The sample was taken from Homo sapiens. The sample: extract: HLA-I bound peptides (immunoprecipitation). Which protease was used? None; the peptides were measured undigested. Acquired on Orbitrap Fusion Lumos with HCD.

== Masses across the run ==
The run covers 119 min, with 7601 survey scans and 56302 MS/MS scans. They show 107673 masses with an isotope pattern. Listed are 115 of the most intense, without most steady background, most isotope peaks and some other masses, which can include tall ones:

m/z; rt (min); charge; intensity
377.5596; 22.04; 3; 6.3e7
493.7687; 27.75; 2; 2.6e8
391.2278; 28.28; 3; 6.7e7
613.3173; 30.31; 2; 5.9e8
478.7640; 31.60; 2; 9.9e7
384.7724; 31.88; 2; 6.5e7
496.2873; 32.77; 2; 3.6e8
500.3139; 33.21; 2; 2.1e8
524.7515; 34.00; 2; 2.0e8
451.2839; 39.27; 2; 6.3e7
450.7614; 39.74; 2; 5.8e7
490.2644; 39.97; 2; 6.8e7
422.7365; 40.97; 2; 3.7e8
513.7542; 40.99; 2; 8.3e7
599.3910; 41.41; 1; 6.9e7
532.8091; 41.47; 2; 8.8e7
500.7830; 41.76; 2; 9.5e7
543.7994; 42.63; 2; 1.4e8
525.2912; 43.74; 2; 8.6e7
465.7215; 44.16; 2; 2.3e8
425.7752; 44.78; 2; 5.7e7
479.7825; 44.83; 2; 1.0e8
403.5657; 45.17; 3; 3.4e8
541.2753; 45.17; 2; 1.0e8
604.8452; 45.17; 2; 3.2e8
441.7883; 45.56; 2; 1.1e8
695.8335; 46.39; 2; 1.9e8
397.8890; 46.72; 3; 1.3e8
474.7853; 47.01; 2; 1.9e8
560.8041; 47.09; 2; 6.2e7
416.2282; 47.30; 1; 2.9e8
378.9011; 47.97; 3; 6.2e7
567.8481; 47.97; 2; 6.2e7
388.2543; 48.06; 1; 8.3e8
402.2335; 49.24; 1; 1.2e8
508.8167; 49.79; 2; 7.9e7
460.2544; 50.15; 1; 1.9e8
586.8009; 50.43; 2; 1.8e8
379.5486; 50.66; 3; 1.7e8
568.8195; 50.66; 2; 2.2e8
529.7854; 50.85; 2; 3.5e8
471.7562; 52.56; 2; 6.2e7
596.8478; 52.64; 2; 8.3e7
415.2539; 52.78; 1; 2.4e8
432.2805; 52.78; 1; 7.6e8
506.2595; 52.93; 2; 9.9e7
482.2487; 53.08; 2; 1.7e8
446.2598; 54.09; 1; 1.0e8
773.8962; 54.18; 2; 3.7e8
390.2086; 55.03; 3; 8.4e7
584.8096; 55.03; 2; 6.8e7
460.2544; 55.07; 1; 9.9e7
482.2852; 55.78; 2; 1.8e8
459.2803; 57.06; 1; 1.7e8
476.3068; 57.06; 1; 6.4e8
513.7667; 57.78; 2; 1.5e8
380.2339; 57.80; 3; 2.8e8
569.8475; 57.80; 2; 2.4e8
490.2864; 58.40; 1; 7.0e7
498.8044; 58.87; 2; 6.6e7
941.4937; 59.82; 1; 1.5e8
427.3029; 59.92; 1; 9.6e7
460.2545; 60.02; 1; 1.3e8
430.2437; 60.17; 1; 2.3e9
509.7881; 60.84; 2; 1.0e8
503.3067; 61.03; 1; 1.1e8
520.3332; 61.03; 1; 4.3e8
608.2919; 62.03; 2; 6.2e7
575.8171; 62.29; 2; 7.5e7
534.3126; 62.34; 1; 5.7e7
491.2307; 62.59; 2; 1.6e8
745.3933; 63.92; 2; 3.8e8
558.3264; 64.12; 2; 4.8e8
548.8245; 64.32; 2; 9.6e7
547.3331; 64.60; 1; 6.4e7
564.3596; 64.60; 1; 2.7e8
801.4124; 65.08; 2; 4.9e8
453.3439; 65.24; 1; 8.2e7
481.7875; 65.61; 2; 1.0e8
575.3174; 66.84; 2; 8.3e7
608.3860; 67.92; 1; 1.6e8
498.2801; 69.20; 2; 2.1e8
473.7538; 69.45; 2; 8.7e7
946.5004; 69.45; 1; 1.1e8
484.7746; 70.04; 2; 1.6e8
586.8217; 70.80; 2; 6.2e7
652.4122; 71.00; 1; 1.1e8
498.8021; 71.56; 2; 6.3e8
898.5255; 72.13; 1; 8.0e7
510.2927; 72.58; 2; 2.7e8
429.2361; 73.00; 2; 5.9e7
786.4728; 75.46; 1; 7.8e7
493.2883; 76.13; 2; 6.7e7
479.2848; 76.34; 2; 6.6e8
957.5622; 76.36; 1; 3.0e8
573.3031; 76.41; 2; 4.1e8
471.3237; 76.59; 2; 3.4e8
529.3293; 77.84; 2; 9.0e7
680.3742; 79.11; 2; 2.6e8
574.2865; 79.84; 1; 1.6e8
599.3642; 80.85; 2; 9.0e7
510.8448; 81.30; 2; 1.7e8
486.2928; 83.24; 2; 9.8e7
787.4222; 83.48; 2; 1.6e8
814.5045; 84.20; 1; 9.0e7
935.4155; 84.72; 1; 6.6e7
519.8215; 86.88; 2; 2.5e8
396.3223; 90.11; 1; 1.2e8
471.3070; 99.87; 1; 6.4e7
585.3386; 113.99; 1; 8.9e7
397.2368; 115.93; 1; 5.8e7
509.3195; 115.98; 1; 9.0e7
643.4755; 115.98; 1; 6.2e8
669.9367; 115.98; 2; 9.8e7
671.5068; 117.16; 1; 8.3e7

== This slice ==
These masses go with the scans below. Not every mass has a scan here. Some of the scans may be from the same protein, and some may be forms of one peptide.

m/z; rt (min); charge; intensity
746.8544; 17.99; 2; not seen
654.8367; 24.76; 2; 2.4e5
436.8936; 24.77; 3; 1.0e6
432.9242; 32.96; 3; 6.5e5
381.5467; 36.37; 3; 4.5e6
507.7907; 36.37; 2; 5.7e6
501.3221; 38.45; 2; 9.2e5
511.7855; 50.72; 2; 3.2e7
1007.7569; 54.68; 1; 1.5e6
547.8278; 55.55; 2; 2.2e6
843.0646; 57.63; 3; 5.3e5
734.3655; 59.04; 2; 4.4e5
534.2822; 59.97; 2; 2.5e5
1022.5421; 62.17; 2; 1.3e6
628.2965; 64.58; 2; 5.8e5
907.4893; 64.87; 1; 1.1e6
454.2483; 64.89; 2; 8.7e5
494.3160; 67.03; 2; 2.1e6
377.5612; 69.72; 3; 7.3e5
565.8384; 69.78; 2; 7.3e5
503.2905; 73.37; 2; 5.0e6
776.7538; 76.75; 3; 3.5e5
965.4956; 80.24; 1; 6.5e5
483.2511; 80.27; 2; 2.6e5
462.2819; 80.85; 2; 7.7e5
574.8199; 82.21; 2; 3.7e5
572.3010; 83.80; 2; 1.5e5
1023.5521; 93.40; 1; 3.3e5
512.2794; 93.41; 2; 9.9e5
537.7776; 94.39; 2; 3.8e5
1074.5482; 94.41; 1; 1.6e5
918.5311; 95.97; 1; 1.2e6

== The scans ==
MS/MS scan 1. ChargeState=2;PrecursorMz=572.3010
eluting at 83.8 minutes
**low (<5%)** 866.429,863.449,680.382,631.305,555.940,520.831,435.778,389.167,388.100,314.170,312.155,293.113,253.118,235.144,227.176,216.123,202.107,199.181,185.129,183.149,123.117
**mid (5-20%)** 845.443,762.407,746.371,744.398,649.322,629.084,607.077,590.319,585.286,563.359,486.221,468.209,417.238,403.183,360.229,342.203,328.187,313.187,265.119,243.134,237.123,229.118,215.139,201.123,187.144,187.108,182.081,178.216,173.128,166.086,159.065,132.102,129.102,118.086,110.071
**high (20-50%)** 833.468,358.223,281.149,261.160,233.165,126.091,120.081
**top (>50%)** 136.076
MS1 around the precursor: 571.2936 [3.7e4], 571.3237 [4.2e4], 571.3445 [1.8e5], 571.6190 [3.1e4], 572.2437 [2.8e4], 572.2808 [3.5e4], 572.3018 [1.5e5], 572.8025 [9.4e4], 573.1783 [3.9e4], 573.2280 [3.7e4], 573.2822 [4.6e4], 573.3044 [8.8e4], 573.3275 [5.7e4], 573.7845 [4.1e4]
Proposed peptides: {"FLVSSDLTYV": "99%"}
From: Solute carrier family 35 member E1 (SLC35E1, Q96K37)
Assignments: 118.09 (y1) | 120.08 (Imm-F) | 136.08 (Imm-Y) | 187.11 (internal-VS) | 187.14 (internal-LT-CO) | 201.12 (internal-DL-CO) | 215.14 (internal-LT) | 229.12 (internal-DL) | 233.17 (a2) | 237.12 (internal-TY-CO) | 261.16 (b2) | 265.12 (internal-TY) | 281.15 (y2) | 360.23 (b3) | 389.17 (internal-VSSD) | 403.18 (internal-SSDL) | 631.31 (b6-H2O) | 649.32 (b6) | 744.40 (b7-H2O) | 762.41 (b7) | 845.44 (b8-H2O) | 863.45 (b8)

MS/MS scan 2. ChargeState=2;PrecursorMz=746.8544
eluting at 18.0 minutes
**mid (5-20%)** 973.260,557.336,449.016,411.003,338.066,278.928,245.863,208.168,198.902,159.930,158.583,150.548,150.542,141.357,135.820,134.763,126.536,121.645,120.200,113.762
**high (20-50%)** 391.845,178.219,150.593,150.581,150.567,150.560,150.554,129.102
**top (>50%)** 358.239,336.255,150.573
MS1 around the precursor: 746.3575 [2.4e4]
Proposed peptides: not identified

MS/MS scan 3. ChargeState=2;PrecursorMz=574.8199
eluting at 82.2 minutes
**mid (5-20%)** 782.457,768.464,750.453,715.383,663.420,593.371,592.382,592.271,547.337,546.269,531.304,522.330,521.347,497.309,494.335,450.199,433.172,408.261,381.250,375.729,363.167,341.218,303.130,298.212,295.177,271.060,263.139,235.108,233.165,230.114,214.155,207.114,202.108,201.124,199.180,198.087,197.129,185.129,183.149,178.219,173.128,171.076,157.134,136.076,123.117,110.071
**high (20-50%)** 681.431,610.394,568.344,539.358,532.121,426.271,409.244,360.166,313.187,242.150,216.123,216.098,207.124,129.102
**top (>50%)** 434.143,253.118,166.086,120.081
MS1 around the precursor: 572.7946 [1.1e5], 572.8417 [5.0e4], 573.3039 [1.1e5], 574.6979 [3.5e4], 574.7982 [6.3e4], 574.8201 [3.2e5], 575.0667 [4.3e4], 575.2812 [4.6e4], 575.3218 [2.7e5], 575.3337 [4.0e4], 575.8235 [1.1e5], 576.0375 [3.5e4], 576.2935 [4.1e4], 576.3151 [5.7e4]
Proposed peptides: {"QLALIAASQSF": "99%"}
From: Talin-1 (TLN1, Q9Y490)
Assignments: 120.08 (Imm-F) | 157.13 (internal-LA-CO) | 166.09 (y1) | 185.13 (internal-LA) | 198.09 (internal-SQ-H2O) | 214.16 (a2) | 216.10 (internal-SQ) | 230.11 (internal-AAS) | 235.11 (y2-H2O) | 242.15 (b2) | 253.12 (y2) | 295.18 (b3-H2O) | 298.21 (internal-LAL) | 303.13 (internal-SQS) | 313.19 (b3) | 363.17 (y3-H2O) | 408.26 (b4-H2O) | 409.24 (b4-NH3) | 426.27 (b4) | 450.20 (y4-H2O) | 521.35 (b5-H2O) | 522.33 (b5-NH3) | 539.36 (b5) | 592.27 (y6-H2O) | 592.38 (b6-H2O) | 593.37 (b6-NH3) | 610.39 (b6) | 663.42 (b7-H2O) | 681.43 (b7) | 750.45 (b8-H2O) | 768.46 (b8)

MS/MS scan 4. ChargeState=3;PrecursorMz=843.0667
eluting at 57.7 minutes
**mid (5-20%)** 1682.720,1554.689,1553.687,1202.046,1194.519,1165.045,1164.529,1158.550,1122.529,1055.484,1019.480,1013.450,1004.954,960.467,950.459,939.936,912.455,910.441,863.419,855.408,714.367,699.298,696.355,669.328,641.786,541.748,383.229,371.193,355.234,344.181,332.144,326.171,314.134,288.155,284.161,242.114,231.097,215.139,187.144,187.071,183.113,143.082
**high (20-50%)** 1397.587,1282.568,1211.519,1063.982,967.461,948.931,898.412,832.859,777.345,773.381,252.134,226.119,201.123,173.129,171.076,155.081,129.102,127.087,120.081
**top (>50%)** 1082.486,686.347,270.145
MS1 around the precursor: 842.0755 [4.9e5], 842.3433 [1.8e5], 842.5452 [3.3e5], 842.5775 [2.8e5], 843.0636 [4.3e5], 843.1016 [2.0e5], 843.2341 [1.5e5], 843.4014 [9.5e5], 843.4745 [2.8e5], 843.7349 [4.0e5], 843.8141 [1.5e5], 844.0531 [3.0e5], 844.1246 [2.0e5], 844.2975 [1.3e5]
Proposed peptides: unknown

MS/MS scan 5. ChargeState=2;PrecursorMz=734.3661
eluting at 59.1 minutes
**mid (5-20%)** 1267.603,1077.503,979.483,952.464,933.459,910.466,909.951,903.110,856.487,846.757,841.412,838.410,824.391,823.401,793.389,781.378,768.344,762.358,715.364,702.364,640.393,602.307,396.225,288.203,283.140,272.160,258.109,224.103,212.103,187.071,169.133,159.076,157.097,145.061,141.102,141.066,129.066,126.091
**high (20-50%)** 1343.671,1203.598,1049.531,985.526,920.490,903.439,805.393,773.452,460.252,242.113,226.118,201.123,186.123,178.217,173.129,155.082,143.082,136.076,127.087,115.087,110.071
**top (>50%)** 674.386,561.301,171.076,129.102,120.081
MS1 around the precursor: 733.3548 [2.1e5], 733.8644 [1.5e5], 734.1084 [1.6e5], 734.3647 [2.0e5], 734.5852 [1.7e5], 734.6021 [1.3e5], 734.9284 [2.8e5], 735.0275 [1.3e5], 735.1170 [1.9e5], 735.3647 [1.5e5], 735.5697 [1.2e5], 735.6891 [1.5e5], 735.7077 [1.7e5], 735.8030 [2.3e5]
Proposed peptides: no reliable match

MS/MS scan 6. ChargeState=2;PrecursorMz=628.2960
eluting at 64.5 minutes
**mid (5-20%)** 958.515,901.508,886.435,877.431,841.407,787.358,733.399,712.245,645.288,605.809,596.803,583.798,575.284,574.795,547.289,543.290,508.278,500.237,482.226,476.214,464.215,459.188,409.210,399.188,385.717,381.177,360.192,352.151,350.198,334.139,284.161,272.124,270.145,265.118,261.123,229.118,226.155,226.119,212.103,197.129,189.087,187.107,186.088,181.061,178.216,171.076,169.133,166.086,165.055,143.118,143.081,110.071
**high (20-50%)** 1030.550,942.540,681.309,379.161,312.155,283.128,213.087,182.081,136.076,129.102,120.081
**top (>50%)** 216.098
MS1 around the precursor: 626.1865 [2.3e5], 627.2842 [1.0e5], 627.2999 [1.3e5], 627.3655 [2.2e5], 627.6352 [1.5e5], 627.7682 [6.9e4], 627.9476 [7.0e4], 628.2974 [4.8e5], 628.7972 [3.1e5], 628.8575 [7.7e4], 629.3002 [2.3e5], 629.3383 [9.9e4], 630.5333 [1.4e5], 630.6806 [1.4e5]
Proposed peptides: {"SQYPVPDVSTY": "99%"}
From: RNA-binding protein 10 (RBM10, P98175)
Assignments: 136.08 (Imm-Y) | 182.08 (y1) | 216.10 (b2) | 265.12 (y2-H2O) | 283.13 (y2) | 312.16 (internal-VPD) | 352.15 (y3-H2O) | 360.19 (internal-YPV) | 379.16 (b3) | 399.19 (internal-PDVS) | 409.21 (internal-PVPD) | 459.19 (b4-NH3) | 476.21 (b4) | 500.24 (internal-PDVST) | 508.28 (internal-PVPDV) | 547.29 (a5) | 575.28 (b5) | 681.31 (y6) | 787.36 (b7) | 877.43 (y8) | 886.44 (b8)

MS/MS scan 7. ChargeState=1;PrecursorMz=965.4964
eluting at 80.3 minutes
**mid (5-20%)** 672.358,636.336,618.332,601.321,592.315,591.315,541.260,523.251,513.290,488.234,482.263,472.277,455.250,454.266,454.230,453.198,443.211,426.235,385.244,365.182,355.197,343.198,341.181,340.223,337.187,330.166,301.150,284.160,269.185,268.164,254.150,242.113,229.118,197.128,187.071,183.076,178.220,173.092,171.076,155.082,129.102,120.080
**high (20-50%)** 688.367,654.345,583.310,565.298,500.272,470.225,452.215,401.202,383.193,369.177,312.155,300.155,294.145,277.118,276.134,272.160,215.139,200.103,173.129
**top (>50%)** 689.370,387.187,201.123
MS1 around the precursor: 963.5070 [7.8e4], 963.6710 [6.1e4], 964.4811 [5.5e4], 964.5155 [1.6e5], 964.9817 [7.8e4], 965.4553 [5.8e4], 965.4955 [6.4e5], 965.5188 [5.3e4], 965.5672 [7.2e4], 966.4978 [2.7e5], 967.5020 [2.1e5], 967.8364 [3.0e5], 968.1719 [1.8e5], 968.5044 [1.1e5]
Proposed peptides: {"SLADLTAQF": "99%"}
From: Protein THEMIS2 (THEMIS2, Q5TEJ8)
Assignments: 120.08 (Imm-F) | 173.13 (a2) | 201.12 (b2) | 272.16 (b3) | 276.13 (y2-H2O) | 294.15 (y2) | 300.16 (internal-LAD) | 301.15 (internal-TAQ) | 312.16 (internal-DLT-H2O) | 330.17 (internal-DLT) | 365.18 (y3) | 369.18 (b4-H2O) | 387.19 (b4) | 401.20 (internal-ADLT) | 472.28 (a5) | 482.26 (b5-H2O) | 500.27 (b5) | 583.31 (b6-H2O) | 601.32 (b6) | 654.35 (b7-H2O) | 672.36 (b7)

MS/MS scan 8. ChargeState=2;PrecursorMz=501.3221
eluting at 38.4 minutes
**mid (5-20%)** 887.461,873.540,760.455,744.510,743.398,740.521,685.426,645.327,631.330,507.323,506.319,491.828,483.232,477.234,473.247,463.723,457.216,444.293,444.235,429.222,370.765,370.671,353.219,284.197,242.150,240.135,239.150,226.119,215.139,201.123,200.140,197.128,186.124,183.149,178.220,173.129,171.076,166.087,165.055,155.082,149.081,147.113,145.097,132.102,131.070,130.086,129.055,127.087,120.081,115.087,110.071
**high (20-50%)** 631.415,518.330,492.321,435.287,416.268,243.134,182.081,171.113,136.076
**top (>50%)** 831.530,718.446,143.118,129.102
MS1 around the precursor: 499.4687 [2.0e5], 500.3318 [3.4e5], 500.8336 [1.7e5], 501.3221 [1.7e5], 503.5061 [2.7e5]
Proposed peptides: {"AVLSITAKAK": "99%"}
From: 26S proteasome non-ATPase regulatory subunit 1 (PSMD1, Q99460)
Assignments: 129.10 (y1-H2O) | 130.09 (y1-NH3) | 143.12 (a2) | 147.11 (y1) | 171.11 (b2) | 200.14 (y2-H2O) | 201.12 (y2-NH3) | 284.20 (b3) | 353.22 (b4-H2O) | 416.27 (y8²⁺) | 492.32 (precursor-H2O²⁺) | 518.33 (y5) | 631.42 (y6) | 718.45 (y7) | 831.53 (y8)

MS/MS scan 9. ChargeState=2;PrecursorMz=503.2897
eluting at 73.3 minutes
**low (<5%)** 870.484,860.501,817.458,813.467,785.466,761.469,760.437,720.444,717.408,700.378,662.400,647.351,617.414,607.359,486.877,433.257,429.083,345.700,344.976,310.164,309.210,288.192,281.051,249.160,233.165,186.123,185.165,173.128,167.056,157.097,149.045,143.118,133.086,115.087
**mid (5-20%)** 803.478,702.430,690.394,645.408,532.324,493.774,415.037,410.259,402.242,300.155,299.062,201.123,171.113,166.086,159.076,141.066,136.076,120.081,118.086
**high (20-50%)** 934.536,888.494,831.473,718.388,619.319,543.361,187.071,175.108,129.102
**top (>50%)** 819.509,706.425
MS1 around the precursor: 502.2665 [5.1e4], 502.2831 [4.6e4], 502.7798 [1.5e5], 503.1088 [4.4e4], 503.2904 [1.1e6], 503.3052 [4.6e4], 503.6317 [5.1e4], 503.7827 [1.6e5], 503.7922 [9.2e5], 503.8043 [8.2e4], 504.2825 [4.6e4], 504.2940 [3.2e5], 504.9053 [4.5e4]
Proposed peptides: {"ADLYRVLGV": "99%"}
From: DnaJ homolog subfamily C member 9 (DNAJC9, Q8WXX5)
Assignments: 118.09 (y1) | 136.08 (Imm-Y) | 143.12 (internal-LG-CO) | 157.10 (y2-H2O) | 159.08 (a2) | 171.11 (internal-LG) | 175.11 (y2) | 187.07 (b2) | 288.19 (y3) | 300.16 (b3) | 310.16 (b5²⁺) | 410.26 (y7²⁺) | 433.26 (internal-LYR) | 532.32 (internal-LYRV) | 543.36 (y5) | 619.32 (b5) | 690.39 (a6) | 700.38 (b6-H2O) | 706.43 (y6) | 718.39 (b6) | 803.48 (a7) | 813.47 (b7-H2O) | 819.51 (y7) | 831.47 (b7) | 860.50 (a8) | 870.48 (b8-H2O) | 888.49 (b8) | 934.54 (y8)

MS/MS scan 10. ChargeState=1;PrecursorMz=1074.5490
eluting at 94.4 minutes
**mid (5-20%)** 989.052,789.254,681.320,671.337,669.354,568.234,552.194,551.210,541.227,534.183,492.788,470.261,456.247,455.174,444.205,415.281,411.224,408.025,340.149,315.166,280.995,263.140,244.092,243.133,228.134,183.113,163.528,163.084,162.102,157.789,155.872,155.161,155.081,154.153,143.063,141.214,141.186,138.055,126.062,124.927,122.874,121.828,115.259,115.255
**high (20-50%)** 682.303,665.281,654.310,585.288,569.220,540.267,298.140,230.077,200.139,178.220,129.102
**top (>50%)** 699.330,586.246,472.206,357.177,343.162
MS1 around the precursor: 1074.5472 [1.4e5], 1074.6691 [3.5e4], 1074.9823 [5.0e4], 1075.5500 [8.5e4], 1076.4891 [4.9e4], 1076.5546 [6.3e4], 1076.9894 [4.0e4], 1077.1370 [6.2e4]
Proposed peptides: {"NDLENIIPF": "99%"}
From: Microsomal glutathione S-transferase 1 (MGST1, P10620)
Assignments: 200.14 (internal-NI-CO) | 228.13 (internal-NI) | 230.08 (b2) | 243.13 (internal-LE) | 244.09 (internal-EN) | 263.14 (y2) | 315.17 (a3) | 343.16 (b3) | 357.18 (internal-LEN) | 455.17 (b4-NH3) | 470.26 (internal-LENI) | 472.21 (b4) | 568.23 (b5-H2O) | 569.22 (b5-NH3) | 586.25 (b5) | 671.34 (a6) | 681.32 (b6-H2O) | 682.30 (b6-NH3) | 699.33 (b6)

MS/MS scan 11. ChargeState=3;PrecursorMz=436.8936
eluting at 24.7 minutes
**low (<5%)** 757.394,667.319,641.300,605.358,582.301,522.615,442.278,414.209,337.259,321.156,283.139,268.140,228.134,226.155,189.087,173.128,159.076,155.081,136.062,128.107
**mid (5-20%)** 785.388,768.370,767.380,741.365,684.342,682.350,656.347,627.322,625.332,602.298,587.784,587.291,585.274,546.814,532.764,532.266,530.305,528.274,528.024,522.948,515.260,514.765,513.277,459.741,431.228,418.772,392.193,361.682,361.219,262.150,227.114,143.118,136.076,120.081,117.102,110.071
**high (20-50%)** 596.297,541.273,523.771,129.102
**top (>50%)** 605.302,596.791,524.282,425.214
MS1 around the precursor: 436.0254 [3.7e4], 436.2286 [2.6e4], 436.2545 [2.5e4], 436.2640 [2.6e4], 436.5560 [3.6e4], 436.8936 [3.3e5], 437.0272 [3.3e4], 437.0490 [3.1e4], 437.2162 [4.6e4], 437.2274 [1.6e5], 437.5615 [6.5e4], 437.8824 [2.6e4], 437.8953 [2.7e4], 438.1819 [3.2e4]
Proposed peptides: {"VQRENGTVSRY": "99%"}
From: Alpha-1-acid glycoprotein 2 (ORM2, P19652)
Assignments: 136.08 (Imm-Y) | 159.08 (internal-GT) | 228.13 (b2) | 321.16 (y2-NH3) | 414.21 (internal-QRE) | 425.21 (y3) | 513.28 (b4) | 524.28 (y4) | 532.27 (y9-H2O²⁺) | 532.76 (y9-NH3²⁺) | 541.27 (y9²⁺) | 596.30 (y10-H2O²⁺) | 596.79 (y10-NH3²⁺) | 605.30 (y10²⁺) | 625.33 (y5) | 627.32 (b5) | 656.35 (a6) | 667.32 (b6-NH3) | 682.35 (y6) | 684.34 (b6) | 757.39 (a7) | 767.38 (b7-H2O) | 768.37 (b7-NH3) | 785.39 (b7)

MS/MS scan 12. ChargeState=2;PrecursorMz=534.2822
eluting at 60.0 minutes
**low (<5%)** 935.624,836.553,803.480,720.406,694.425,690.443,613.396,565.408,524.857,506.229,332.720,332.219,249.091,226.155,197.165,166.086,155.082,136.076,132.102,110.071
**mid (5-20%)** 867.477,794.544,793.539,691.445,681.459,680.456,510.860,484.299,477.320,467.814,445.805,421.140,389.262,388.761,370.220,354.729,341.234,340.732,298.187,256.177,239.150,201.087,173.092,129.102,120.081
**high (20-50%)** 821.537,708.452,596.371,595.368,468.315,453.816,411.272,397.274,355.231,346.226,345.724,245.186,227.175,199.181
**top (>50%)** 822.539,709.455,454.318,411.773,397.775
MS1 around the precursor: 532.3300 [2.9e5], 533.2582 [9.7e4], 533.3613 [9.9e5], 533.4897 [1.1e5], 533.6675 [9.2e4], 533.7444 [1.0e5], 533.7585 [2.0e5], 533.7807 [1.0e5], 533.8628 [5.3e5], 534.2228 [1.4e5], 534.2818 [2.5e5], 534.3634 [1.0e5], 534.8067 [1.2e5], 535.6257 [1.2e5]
Proposed peptides: {"AEFARIM(+15.99)TL": "90%"}
From: Alpha-actinin-2 (ACTN2, P35609)
Assignments: 120.08 (Imm-F) | 132.10 (y1) | 173.09 (a2) | 201.09 (b2) | 720.41 (y6) | 803.48 (y7-CH4SO) | 867.48 (y7)
Probable second peptide in the scan: VRNPKILLL (2+), giving 245.19 (y2) | 256.18 (b2) | 370.22 (b3) | 595.37 (b5) | 708.45 (b6) | 821.54 (b7)

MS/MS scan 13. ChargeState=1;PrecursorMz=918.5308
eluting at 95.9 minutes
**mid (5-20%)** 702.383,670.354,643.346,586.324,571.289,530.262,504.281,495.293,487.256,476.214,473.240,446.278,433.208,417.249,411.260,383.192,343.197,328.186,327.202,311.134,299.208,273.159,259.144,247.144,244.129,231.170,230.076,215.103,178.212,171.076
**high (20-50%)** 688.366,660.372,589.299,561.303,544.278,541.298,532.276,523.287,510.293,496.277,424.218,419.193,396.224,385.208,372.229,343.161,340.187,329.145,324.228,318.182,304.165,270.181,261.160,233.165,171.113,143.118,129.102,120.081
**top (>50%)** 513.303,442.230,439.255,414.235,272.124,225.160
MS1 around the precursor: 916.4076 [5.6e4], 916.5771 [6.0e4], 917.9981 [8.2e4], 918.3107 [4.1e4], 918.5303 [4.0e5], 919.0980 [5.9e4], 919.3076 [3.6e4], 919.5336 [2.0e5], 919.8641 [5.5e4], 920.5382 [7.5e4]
Proposed peptides: {"GLVDGVFLV": "99%"}
From: Growth factor receptor-bound protein 14 (GRB14, Q14449)
Assignments: 120.08 (Imm-F) | 143.12 (a2) | 171.11 (b2) | 231.17 (y2) | 270.18 (b3) | 272.12 (internal-VDG) | 304.17 (internal-GVF) | 328.19 (internal-LVD) | 385.21 (b4) | 414.24 (a5) | 417.25 (internal-GVFL) | 419.19 (internal-DGVF) | 424.22 (b5-H2O) | 442.23 (b5) | 513.30 (a6) | 523.29 (b6-H2O) | 541.30 (b6) | 660.37 (a7) | 670.35 (b7-H2O) | 688.37 (b7)

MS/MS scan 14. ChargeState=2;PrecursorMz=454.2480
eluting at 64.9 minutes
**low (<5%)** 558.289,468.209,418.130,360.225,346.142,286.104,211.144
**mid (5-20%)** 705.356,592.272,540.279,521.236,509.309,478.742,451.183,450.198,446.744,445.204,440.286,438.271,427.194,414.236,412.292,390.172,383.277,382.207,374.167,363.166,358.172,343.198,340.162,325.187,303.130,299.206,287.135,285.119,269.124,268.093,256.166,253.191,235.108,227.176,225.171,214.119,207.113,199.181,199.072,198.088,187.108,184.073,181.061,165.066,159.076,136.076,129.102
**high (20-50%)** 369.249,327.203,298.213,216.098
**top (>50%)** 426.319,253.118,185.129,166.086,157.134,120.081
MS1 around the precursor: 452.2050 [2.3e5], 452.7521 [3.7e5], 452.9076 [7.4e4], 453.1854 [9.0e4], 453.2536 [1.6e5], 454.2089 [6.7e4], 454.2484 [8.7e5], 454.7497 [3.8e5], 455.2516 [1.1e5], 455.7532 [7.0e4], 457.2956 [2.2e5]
Relative to scan 3, this peptide measures about 241.14 Da lighter. The peaks in common include scan 3's y1 and y2. Shifted by that mass: scan 3's b4 to 185.13 (b2 here), b5 to 298.21 (b3 here), b6 to 369.25 (b4 here), b7 to 440.29 (b5 here).
Proposed peptides: {"ALIAASQSF": "99%"}
From: Talin-1 (TLN1, Q9Y490)
Assignments: 120.08 (Imm-F) | 157.13 (a2) | 159.08 (internal-AS) | 166.09 (y1) | 185.13 (b2) | 198.09 (internal-SQ-H2O) | 199.18 (internal-LI-CO) | 216.10 (internal-SQ) | 227.18 (internal-LI) | 235.11 (y2-H2O) | 253.12 (y2) | 256.17 (internal-IAA) | 269.12 (internal-ASQ-H2O) | 285.12 (internal-SQS-H2O) | 287.14 (internal-ASQ) | 298.21 (b3) | 303.13 (internal-SQS) | 343.20 (internal-IAAS) | 358.17 (internal-AASQ) | 363.17 (y3-H2O) | 369.25 (b4) | 374.17 (internal-ASQS) | 412.29 (a5) | 440.29 (b5) | 450.20 (y4-H2O) | 451.18 (y4-NH3) | 468.21 (y4) | 509.31 (b6-H2O) | 521.24 (y5-H2O) | 592.27 (y6-H2O) | 705.36 (y7-H2O)

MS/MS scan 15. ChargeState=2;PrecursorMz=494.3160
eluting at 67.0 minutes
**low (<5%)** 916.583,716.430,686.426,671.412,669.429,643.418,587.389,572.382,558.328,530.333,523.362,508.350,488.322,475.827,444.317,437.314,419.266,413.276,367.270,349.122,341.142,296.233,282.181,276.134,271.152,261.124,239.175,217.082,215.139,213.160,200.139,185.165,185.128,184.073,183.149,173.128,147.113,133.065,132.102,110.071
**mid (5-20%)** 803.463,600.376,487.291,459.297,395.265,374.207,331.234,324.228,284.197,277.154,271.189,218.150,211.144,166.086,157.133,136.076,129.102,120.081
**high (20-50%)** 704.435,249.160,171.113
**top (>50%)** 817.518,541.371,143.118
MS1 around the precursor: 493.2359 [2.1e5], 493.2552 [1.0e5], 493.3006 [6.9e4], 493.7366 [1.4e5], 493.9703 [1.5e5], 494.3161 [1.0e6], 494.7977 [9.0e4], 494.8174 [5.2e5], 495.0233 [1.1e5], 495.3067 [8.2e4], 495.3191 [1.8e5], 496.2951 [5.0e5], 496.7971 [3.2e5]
Proposed peptides: {"AVLYPLIAK": "99%"}
From: Solute carrier family 15 member 1 (SLC15A1, P46059)
Assignments: 129.10 (y1-H2O) | 136.08 (Imm-Y) | 143.12 (a2) | 147.11 (y1) | 157.13 (internal-IA-CO) | 171.11 (b2) | 183.15 (internal-PL-CO) | 185.13 (internal-IA) | 185.17 (internal-VL-CO) | 200.14 (y2-H2O) | 211.14 (internal-PL) | 213.16 (internal-VL) | 218.15 (y2) | 249.16 (internal-LY-CO) | 261.12 (internal-YP) | 271.19 (y5²⁺) | 277.15 (internal-LY) | 284.20 (b3) | 324.23 (internal-PLI) | 331.23 (y3) | 374.21 (internal-LYP) | 395.27 (internal-PLIA) | 444.32 (y4) | 487.29 (internal-LYPL) | 541.37 (y5) | 704.44 (y6) | 817.52 (y7) | 916.58 (y8)

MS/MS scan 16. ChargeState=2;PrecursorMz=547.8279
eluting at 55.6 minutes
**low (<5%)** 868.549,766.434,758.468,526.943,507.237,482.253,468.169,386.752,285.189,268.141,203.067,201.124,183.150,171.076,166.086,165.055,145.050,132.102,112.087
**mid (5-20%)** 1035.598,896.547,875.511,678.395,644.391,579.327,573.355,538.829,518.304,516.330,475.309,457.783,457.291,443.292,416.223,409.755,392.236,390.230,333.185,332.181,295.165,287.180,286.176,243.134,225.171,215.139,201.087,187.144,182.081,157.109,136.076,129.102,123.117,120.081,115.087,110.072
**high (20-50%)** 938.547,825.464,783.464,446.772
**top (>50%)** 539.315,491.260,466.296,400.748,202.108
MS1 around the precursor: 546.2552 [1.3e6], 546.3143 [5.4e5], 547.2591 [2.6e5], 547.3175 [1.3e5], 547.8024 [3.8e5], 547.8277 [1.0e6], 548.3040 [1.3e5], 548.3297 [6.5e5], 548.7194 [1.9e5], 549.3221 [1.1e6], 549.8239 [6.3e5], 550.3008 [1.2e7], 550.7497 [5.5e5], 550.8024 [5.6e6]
Proposed peptides: {"RLFVGARIY": "99%"}
From: Microsomal glutathione S-transferase 1 (MGST1, P10620)
Assignments: 112.09 (Imm-R-NH3) | 120.08 (Imm-F) | 136.08 (Imm-Y) | 182.08 (y1) | 287.18 (b5²⁺) | 295.17 (y2) | 392.24 (b7-NH3²⁺) | 400.75 (b7²⁺) | 457.29 (b8²⁺) | 516.33 (b4) | 539.32 (precursor-NH3²⁺) | 573.36 (b5) | 579.33 (y5) | 644.39 (b6) | 678.40 (y6) | 783.46 (b7-NH3) | 825.46 (y7) | 896.55 (b8-NH3) | 938.55 (y8)

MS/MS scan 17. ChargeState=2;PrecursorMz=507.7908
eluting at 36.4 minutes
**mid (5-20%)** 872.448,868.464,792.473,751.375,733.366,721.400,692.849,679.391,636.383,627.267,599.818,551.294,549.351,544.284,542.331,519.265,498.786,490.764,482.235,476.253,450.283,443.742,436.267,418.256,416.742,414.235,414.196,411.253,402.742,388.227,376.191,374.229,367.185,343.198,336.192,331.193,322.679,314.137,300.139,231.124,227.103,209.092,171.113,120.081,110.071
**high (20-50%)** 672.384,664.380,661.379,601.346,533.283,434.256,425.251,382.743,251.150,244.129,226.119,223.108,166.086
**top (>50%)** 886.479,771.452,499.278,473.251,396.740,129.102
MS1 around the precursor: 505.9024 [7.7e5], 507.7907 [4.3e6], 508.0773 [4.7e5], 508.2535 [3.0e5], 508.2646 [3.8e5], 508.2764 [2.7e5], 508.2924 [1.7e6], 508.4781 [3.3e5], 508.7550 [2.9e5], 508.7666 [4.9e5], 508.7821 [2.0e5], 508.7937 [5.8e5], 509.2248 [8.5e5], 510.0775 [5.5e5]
Proposed peptides: {"KDVAKHLGF": "99%"}
From: Ketohexokinase (KHK, P50053)
Assignments: 110.07 (Imm-H) | 120.08 (Imm-F) | 166.09 (y1) | 171.11 (internal-VA) | 223.11 (y2) | 226.12 (b2-H2O) | 227.10 (b2-NH3) | 244.13 (b2) | 251.15 (internal-HL) | 331.19 (b6-H2O²⁺) | 336.19 (y3) | 343.20 (b3) | 388.23 (b7-NH3²⁺) | 396.74 (b7²⁺) | 414.24 (b4) | 416.74 (b8-NH3²⁺) | 425.25 (b8²⁺) | 436.27 (internal-VAKH) | 443.74 (y8²⁺) | 450.28 (internal-AKHL) | 473.25 (y4) | 498.79 (precursor-H2O²⁺) | 499.28 (precursor-NH3²⁺) | 542.33 (b5) | 601.35 (y5) | 661.38 (b6-H2O) | 672.38 (y6) | 679.39 (b6) | 771.45 (y7) | 792.47 (b7) | 868.46 (y8-H2O) | 886.48 (y8)

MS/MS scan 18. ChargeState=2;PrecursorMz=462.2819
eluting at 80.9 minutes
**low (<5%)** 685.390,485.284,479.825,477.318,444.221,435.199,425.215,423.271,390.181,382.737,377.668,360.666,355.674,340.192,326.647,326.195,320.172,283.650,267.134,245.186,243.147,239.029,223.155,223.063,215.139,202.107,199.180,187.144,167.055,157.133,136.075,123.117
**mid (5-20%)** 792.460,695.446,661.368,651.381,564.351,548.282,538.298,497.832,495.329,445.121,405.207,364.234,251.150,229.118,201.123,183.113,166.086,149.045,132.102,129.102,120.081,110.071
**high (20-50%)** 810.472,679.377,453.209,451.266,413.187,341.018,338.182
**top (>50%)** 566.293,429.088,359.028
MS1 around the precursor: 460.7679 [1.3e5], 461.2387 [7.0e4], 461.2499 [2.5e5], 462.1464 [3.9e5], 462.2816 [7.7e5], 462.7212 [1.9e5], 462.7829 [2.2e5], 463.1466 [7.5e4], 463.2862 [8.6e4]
Proposed peptides: {"IDSIHLLL": "55%", "LDLSHLLL": "40%"}
The fragments do not clearly separate these candidates.
From: Autophagy-related protein 2 homolog B (ATG2B, Q96BY7), if the peptide is right
Assignments (first sequence): 110.07 (Imm-H) | 132.10 (y1) | 201.12 (a2) | 229.12 (b2) | 245.19 (y2) | 283.65 (b5²⁺) | 320.17 (internal-SIH-H2O) | 338.18 (internal-SIH) | 340.19 (b6²⁺) | 364.23 (internal-IHL) | 451.27 (internal-SIHL) | 453.21 (internal-DSIH) | 477.32 (y4-H2O) | 495.33 (y4) | 538.30 (a5) | 548.28 (b5-H2O) | 566.29 (b5) | 651.38 (a6) | 661.37 (b6-H2O) | 679.38 (b6) | 695.45 (y6) | 792.46 (b7) | 810.47 (y7)

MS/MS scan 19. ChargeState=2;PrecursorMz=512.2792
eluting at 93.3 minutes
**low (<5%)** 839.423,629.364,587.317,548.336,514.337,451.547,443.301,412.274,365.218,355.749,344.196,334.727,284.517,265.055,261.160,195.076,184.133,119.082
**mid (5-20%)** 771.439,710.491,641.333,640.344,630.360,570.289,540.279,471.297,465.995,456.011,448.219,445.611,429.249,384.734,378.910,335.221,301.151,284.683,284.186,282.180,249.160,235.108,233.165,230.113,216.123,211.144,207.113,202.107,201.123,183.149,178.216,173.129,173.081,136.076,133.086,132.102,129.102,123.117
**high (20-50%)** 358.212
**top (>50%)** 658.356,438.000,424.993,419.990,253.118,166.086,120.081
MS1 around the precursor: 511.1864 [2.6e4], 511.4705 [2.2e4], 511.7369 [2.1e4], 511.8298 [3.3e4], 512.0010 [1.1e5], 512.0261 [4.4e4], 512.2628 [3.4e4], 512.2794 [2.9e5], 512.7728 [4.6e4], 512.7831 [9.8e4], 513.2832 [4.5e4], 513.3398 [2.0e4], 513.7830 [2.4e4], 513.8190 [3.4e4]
Proposed peptides: {"TQAPIFISF": "99%"}
From: Mitochondrial inner membrane protein OXA1L (OXA1L, Q15070)
Assignments: 120.08 (Imm-F) | 166.09 (y1) | 230.11 (b2) | 235.11 (y2-H2O) | 253.12 (y2) | 282.18 (internal-API) | 301.15 (b3) | 358.21 (internal-PIF) | 429.25 (internal-APIF) | 471.30 (internal-PIFI) | 630.36 (a6) | 640.34 (b6-H2O) | 641.33 (b6-NH3) | 658.36 (b6) | 771.44 (b7)

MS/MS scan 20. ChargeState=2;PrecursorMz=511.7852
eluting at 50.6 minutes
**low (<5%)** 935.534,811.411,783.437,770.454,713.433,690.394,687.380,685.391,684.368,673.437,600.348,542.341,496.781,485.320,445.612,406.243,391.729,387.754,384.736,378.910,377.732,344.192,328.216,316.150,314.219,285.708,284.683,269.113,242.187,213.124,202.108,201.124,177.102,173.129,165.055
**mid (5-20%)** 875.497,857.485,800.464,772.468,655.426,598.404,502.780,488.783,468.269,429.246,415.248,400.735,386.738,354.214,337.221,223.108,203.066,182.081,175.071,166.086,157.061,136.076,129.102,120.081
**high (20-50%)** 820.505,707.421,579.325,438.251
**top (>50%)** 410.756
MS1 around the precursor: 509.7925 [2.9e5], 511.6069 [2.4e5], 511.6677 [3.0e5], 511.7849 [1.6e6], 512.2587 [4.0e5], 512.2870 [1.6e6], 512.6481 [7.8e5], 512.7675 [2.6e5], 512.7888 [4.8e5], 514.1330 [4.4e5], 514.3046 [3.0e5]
Proposed peptides: {"SDLKRSLGF": "99%"}
From: Group XIIB secretory phospholipase A2-like protein (PLA2G12B, Q9BX93)
Assignments: 120.08 (Imm-F) | 166.09 (y1) | 173.13 (internal-SL-CO) | 175.07 (a2) | 201.12 (internal-SL) | 203.07 (b2) | 223.11 (y2) | 242.19 (internal-LK) | 316.15 (b3) | 344.19 (b6²⁺) | 354.21 (y6²⁺) | 391.73 (b7-H2O²⁺) | 400.74 (b7²⁺) | 410.76 (y7²⁺) | 429.25 (b8²⁺) | 468.27 (y8²⁺) | 485.32 (internal-LKRS) | 502.78 (precursor-H2O²⁺) | 579.33 (y5) | 600.35 (b5) | 687.38 (b6) | 690.39 (y6-NH3) | 707.42 (y6) | 772.47 (a7) | 783.44 (b7-NH3) | 800.46 (b7) | 820.51 (y7) | 857.49 (b8) | 935.53 (y8)

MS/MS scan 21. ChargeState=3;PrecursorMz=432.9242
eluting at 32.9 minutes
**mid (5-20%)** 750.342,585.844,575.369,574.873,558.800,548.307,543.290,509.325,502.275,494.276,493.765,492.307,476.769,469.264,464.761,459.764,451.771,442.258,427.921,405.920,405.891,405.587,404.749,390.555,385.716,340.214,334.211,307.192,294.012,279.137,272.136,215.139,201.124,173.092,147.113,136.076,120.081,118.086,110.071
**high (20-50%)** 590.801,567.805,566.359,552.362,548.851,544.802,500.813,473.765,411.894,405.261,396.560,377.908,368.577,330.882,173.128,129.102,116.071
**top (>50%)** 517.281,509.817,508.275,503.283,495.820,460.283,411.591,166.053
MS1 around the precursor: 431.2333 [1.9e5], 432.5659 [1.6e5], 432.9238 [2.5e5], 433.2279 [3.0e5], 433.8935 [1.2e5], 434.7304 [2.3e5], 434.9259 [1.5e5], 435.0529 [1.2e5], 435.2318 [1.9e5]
Proposed peptides: {"RDLLRHKVLM(+15.99)": "90%"}
From: Phospholipase D2 (PLD2, O14939)
Assignments: 110.07 (Imm-H) | 166.05 (y1) | 215.14 (y2-CH4SO) | 272.14 (b2) | 279.14 (y2) | 411.59 (precursor-CH4SO³⁺) | 451.77 (b7-NH3²⁺) | 460.28 (b7²⁺) | 500.81 (b8-H2O²⁺) | 509.82 (b8²⁺) | 566.36 (b9²⁺)

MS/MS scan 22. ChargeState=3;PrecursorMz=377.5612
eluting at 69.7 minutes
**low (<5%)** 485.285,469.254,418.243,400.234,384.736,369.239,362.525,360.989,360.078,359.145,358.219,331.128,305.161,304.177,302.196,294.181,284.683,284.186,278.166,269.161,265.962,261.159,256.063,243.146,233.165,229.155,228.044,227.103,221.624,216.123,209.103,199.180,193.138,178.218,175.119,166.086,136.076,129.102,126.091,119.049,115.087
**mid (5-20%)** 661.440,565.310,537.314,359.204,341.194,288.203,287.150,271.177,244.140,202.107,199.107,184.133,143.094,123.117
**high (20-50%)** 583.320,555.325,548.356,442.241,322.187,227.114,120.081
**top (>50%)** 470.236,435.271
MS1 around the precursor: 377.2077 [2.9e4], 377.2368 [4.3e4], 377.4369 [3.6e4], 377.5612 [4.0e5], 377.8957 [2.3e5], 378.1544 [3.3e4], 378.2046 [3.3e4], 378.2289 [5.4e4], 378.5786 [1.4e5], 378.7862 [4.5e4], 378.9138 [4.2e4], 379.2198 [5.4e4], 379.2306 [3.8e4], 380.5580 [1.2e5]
Proposed peptides: {"SRPELIFRL": "99%"}
From: Autophagy-related protein 2 homolog B (ATG2B, Q96BY7)
Assignments: 120.08 (Imm-F) | 199.11 (internal-PE-CO) | 227.10 (internal-PE) | 227.11 (b2-NH3) | 233.17 (internal-IF-CO) | 244.14 (b2) | 261.16 (internal-IF) | 271.18 (y2-NH3) | 288.20 (y2) | 304.18 (internal-FR) | 341.19 (b3) | 418.24 (y3-NH3) | 435.27 (y3) | 442.24 (a4) | 470.24 (b4) | 548.36 (y4) | 555.33 (a5) | 565.31 (b5-H2O) | 583.32 (b5) | 661.44 (y5)

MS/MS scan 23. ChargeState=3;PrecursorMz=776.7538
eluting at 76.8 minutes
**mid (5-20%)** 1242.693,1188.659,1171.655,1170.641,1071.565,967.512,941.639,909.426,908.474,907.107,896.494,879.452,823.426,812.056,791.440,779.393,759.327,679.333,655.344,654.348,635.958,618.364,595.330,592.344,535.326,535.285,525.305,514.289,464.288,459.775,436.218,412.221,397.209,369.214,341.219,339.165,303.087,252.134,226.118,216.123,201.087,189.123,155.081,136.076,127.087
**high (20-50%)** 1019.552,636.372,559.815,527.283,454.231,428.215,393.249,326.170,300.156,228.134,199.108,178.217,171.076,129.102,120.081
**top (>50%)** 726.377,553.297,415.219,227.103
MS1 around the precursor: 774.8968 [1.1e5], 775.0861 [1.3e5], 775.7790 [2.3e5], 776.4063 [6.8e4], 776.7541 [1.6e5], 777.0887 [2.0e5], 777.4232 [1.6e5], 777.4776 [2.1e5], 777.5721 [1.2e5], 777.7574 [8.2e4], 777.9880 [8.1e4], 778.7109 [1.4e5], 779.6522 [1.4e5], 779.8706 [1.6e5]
Proposed peptides: {"AEVQVQAPPVVAATPSPTAVPEVA": "99%"}
From: Mitochondrial inner membrane protein OXA1L (OXA1L, Q15070)
Assignments: 189.12 (y2) | 201.09 (b2) | 300.16 (b3) | 326.17 (internal-VPE) | 341.22 (internal-VVAA) | 369.21 (internal-PTAV) | 393.25 (internal-PPVV) | 397.21 (y4-H2O) | 415.22 (y4) | 428.22 (b4) | 454.23 (internal-PSPTA) | 464.29 (internal-PPVVA) | 514.29 (y5) | 527.28 (b5) | 535.33 (internal-PPVVAA) | 553.30 (internal-PSPTAV) | 655.34 (b6) | 726.38 (b7) | 823.43 (b8) | 967.51 (y10) | 1019.55 (b10) | 1171.66 (b12-H2O) | 1242.69 (b13-H2O)

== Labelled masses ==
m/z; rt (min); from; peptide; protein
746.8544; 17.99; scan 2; unassigned; -
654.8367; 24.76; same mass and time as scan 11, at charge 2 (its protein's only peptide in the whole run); VQRENGTVSRY; ORM2 (rests on one peptide)
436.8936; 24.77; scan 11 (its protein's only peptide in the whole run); VQRENGTVSRY; ORM2 (rests on one peptide)
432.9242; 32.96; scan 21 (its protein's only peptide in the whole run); RDLLRHKVLM(+15.99); PLD2 (rests on one peptide)
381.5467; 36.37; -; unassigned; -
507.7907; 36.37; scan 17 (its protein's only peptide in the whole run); KDVAKHLGF; KHK (rests on one peptide)
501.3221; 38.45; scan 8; AVLSITAKAK; PSMD1
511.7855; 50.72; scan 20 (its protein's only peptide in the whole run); SDLKRSLGF; PLA2G12B (rests on one peptide)
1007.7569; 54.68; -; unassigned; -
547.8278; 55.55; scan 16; RLFVGARIY; MGST1
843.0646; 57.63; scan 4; unassigned; -
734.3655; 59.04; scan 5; unassigned; -
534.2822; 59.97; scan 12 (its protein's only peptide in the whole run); AEFARIM(+15.99)TL; ACTN2 (rests on one peptide)
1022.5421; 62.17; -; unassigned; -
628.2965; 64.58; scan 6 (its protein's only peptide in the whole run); SQYPVPDVSTY; RBM10 (rests on one peptide)
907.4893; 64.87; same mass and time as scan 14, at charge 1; ALIAASQSF; TLN1
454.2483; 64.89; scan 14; ALIAASQSF; TLN1
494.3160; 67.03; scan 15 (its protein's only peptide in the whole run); AVLYPLIAK; SLC15A1 (rests on one peptide)
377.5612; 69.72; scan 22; SRPELIFRL; ATG2B
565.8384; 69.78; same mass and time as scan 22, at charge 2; SRPELIFRL; ATG2B
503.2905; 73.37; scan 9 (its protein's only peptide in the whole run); ADLYRVLGV; DNAJC9 (rests on one peptide)
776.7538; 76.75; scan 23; AEVQVQAPPVVAATPSPTAVPEVA; OXA1L
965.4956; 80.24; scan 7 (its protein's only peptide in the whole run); SLADLTAQF; THEMIS2 (rests on one peptide)
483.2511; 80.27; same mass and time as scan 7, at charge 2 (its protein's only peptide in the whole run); SLADLTAQF; THEMIS2 (rests on one peptide)
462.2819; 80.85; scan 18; IDSIHLLL (uncertain); ATG2B, if the peptide is right
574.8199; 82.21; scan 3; QLALIAASQSF; TLN1
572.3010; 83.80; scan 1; FLVSSDLTYV; SLC35E1
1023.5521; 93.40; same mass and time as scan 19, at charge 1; TQAPIFISF; OXA1L
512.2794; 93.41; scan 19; TQAPIFISF; OXA1L
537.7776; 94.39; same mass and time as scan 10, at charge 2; NDLENIIPF; MGST1
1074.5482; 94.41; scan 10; NDLENIIPF; MGST1
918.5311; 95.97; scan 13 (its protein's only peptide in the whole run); GLVDGVFLV; GRB14 (rests on one peptide)

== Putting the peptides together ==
- Scans 3 and 14: 2 peptides of Talin-1 (TLN1, Q9Y490). These scans cover residues 983-993 of its 2541 residues.
- Scans 10 and 16: 2 peptides of Microsomal glutathione S-transferase 1 (MGST1, P10620). These scans cover residues 78-86 and 108-116 of its 155 residues.
- Scans 19 and 23: 2 peptides of Mitochondrial inner membrane protein OXA1L (OXA1L, Q15070). These scans cover residues 72-95 and 222-230 of its 435 residues.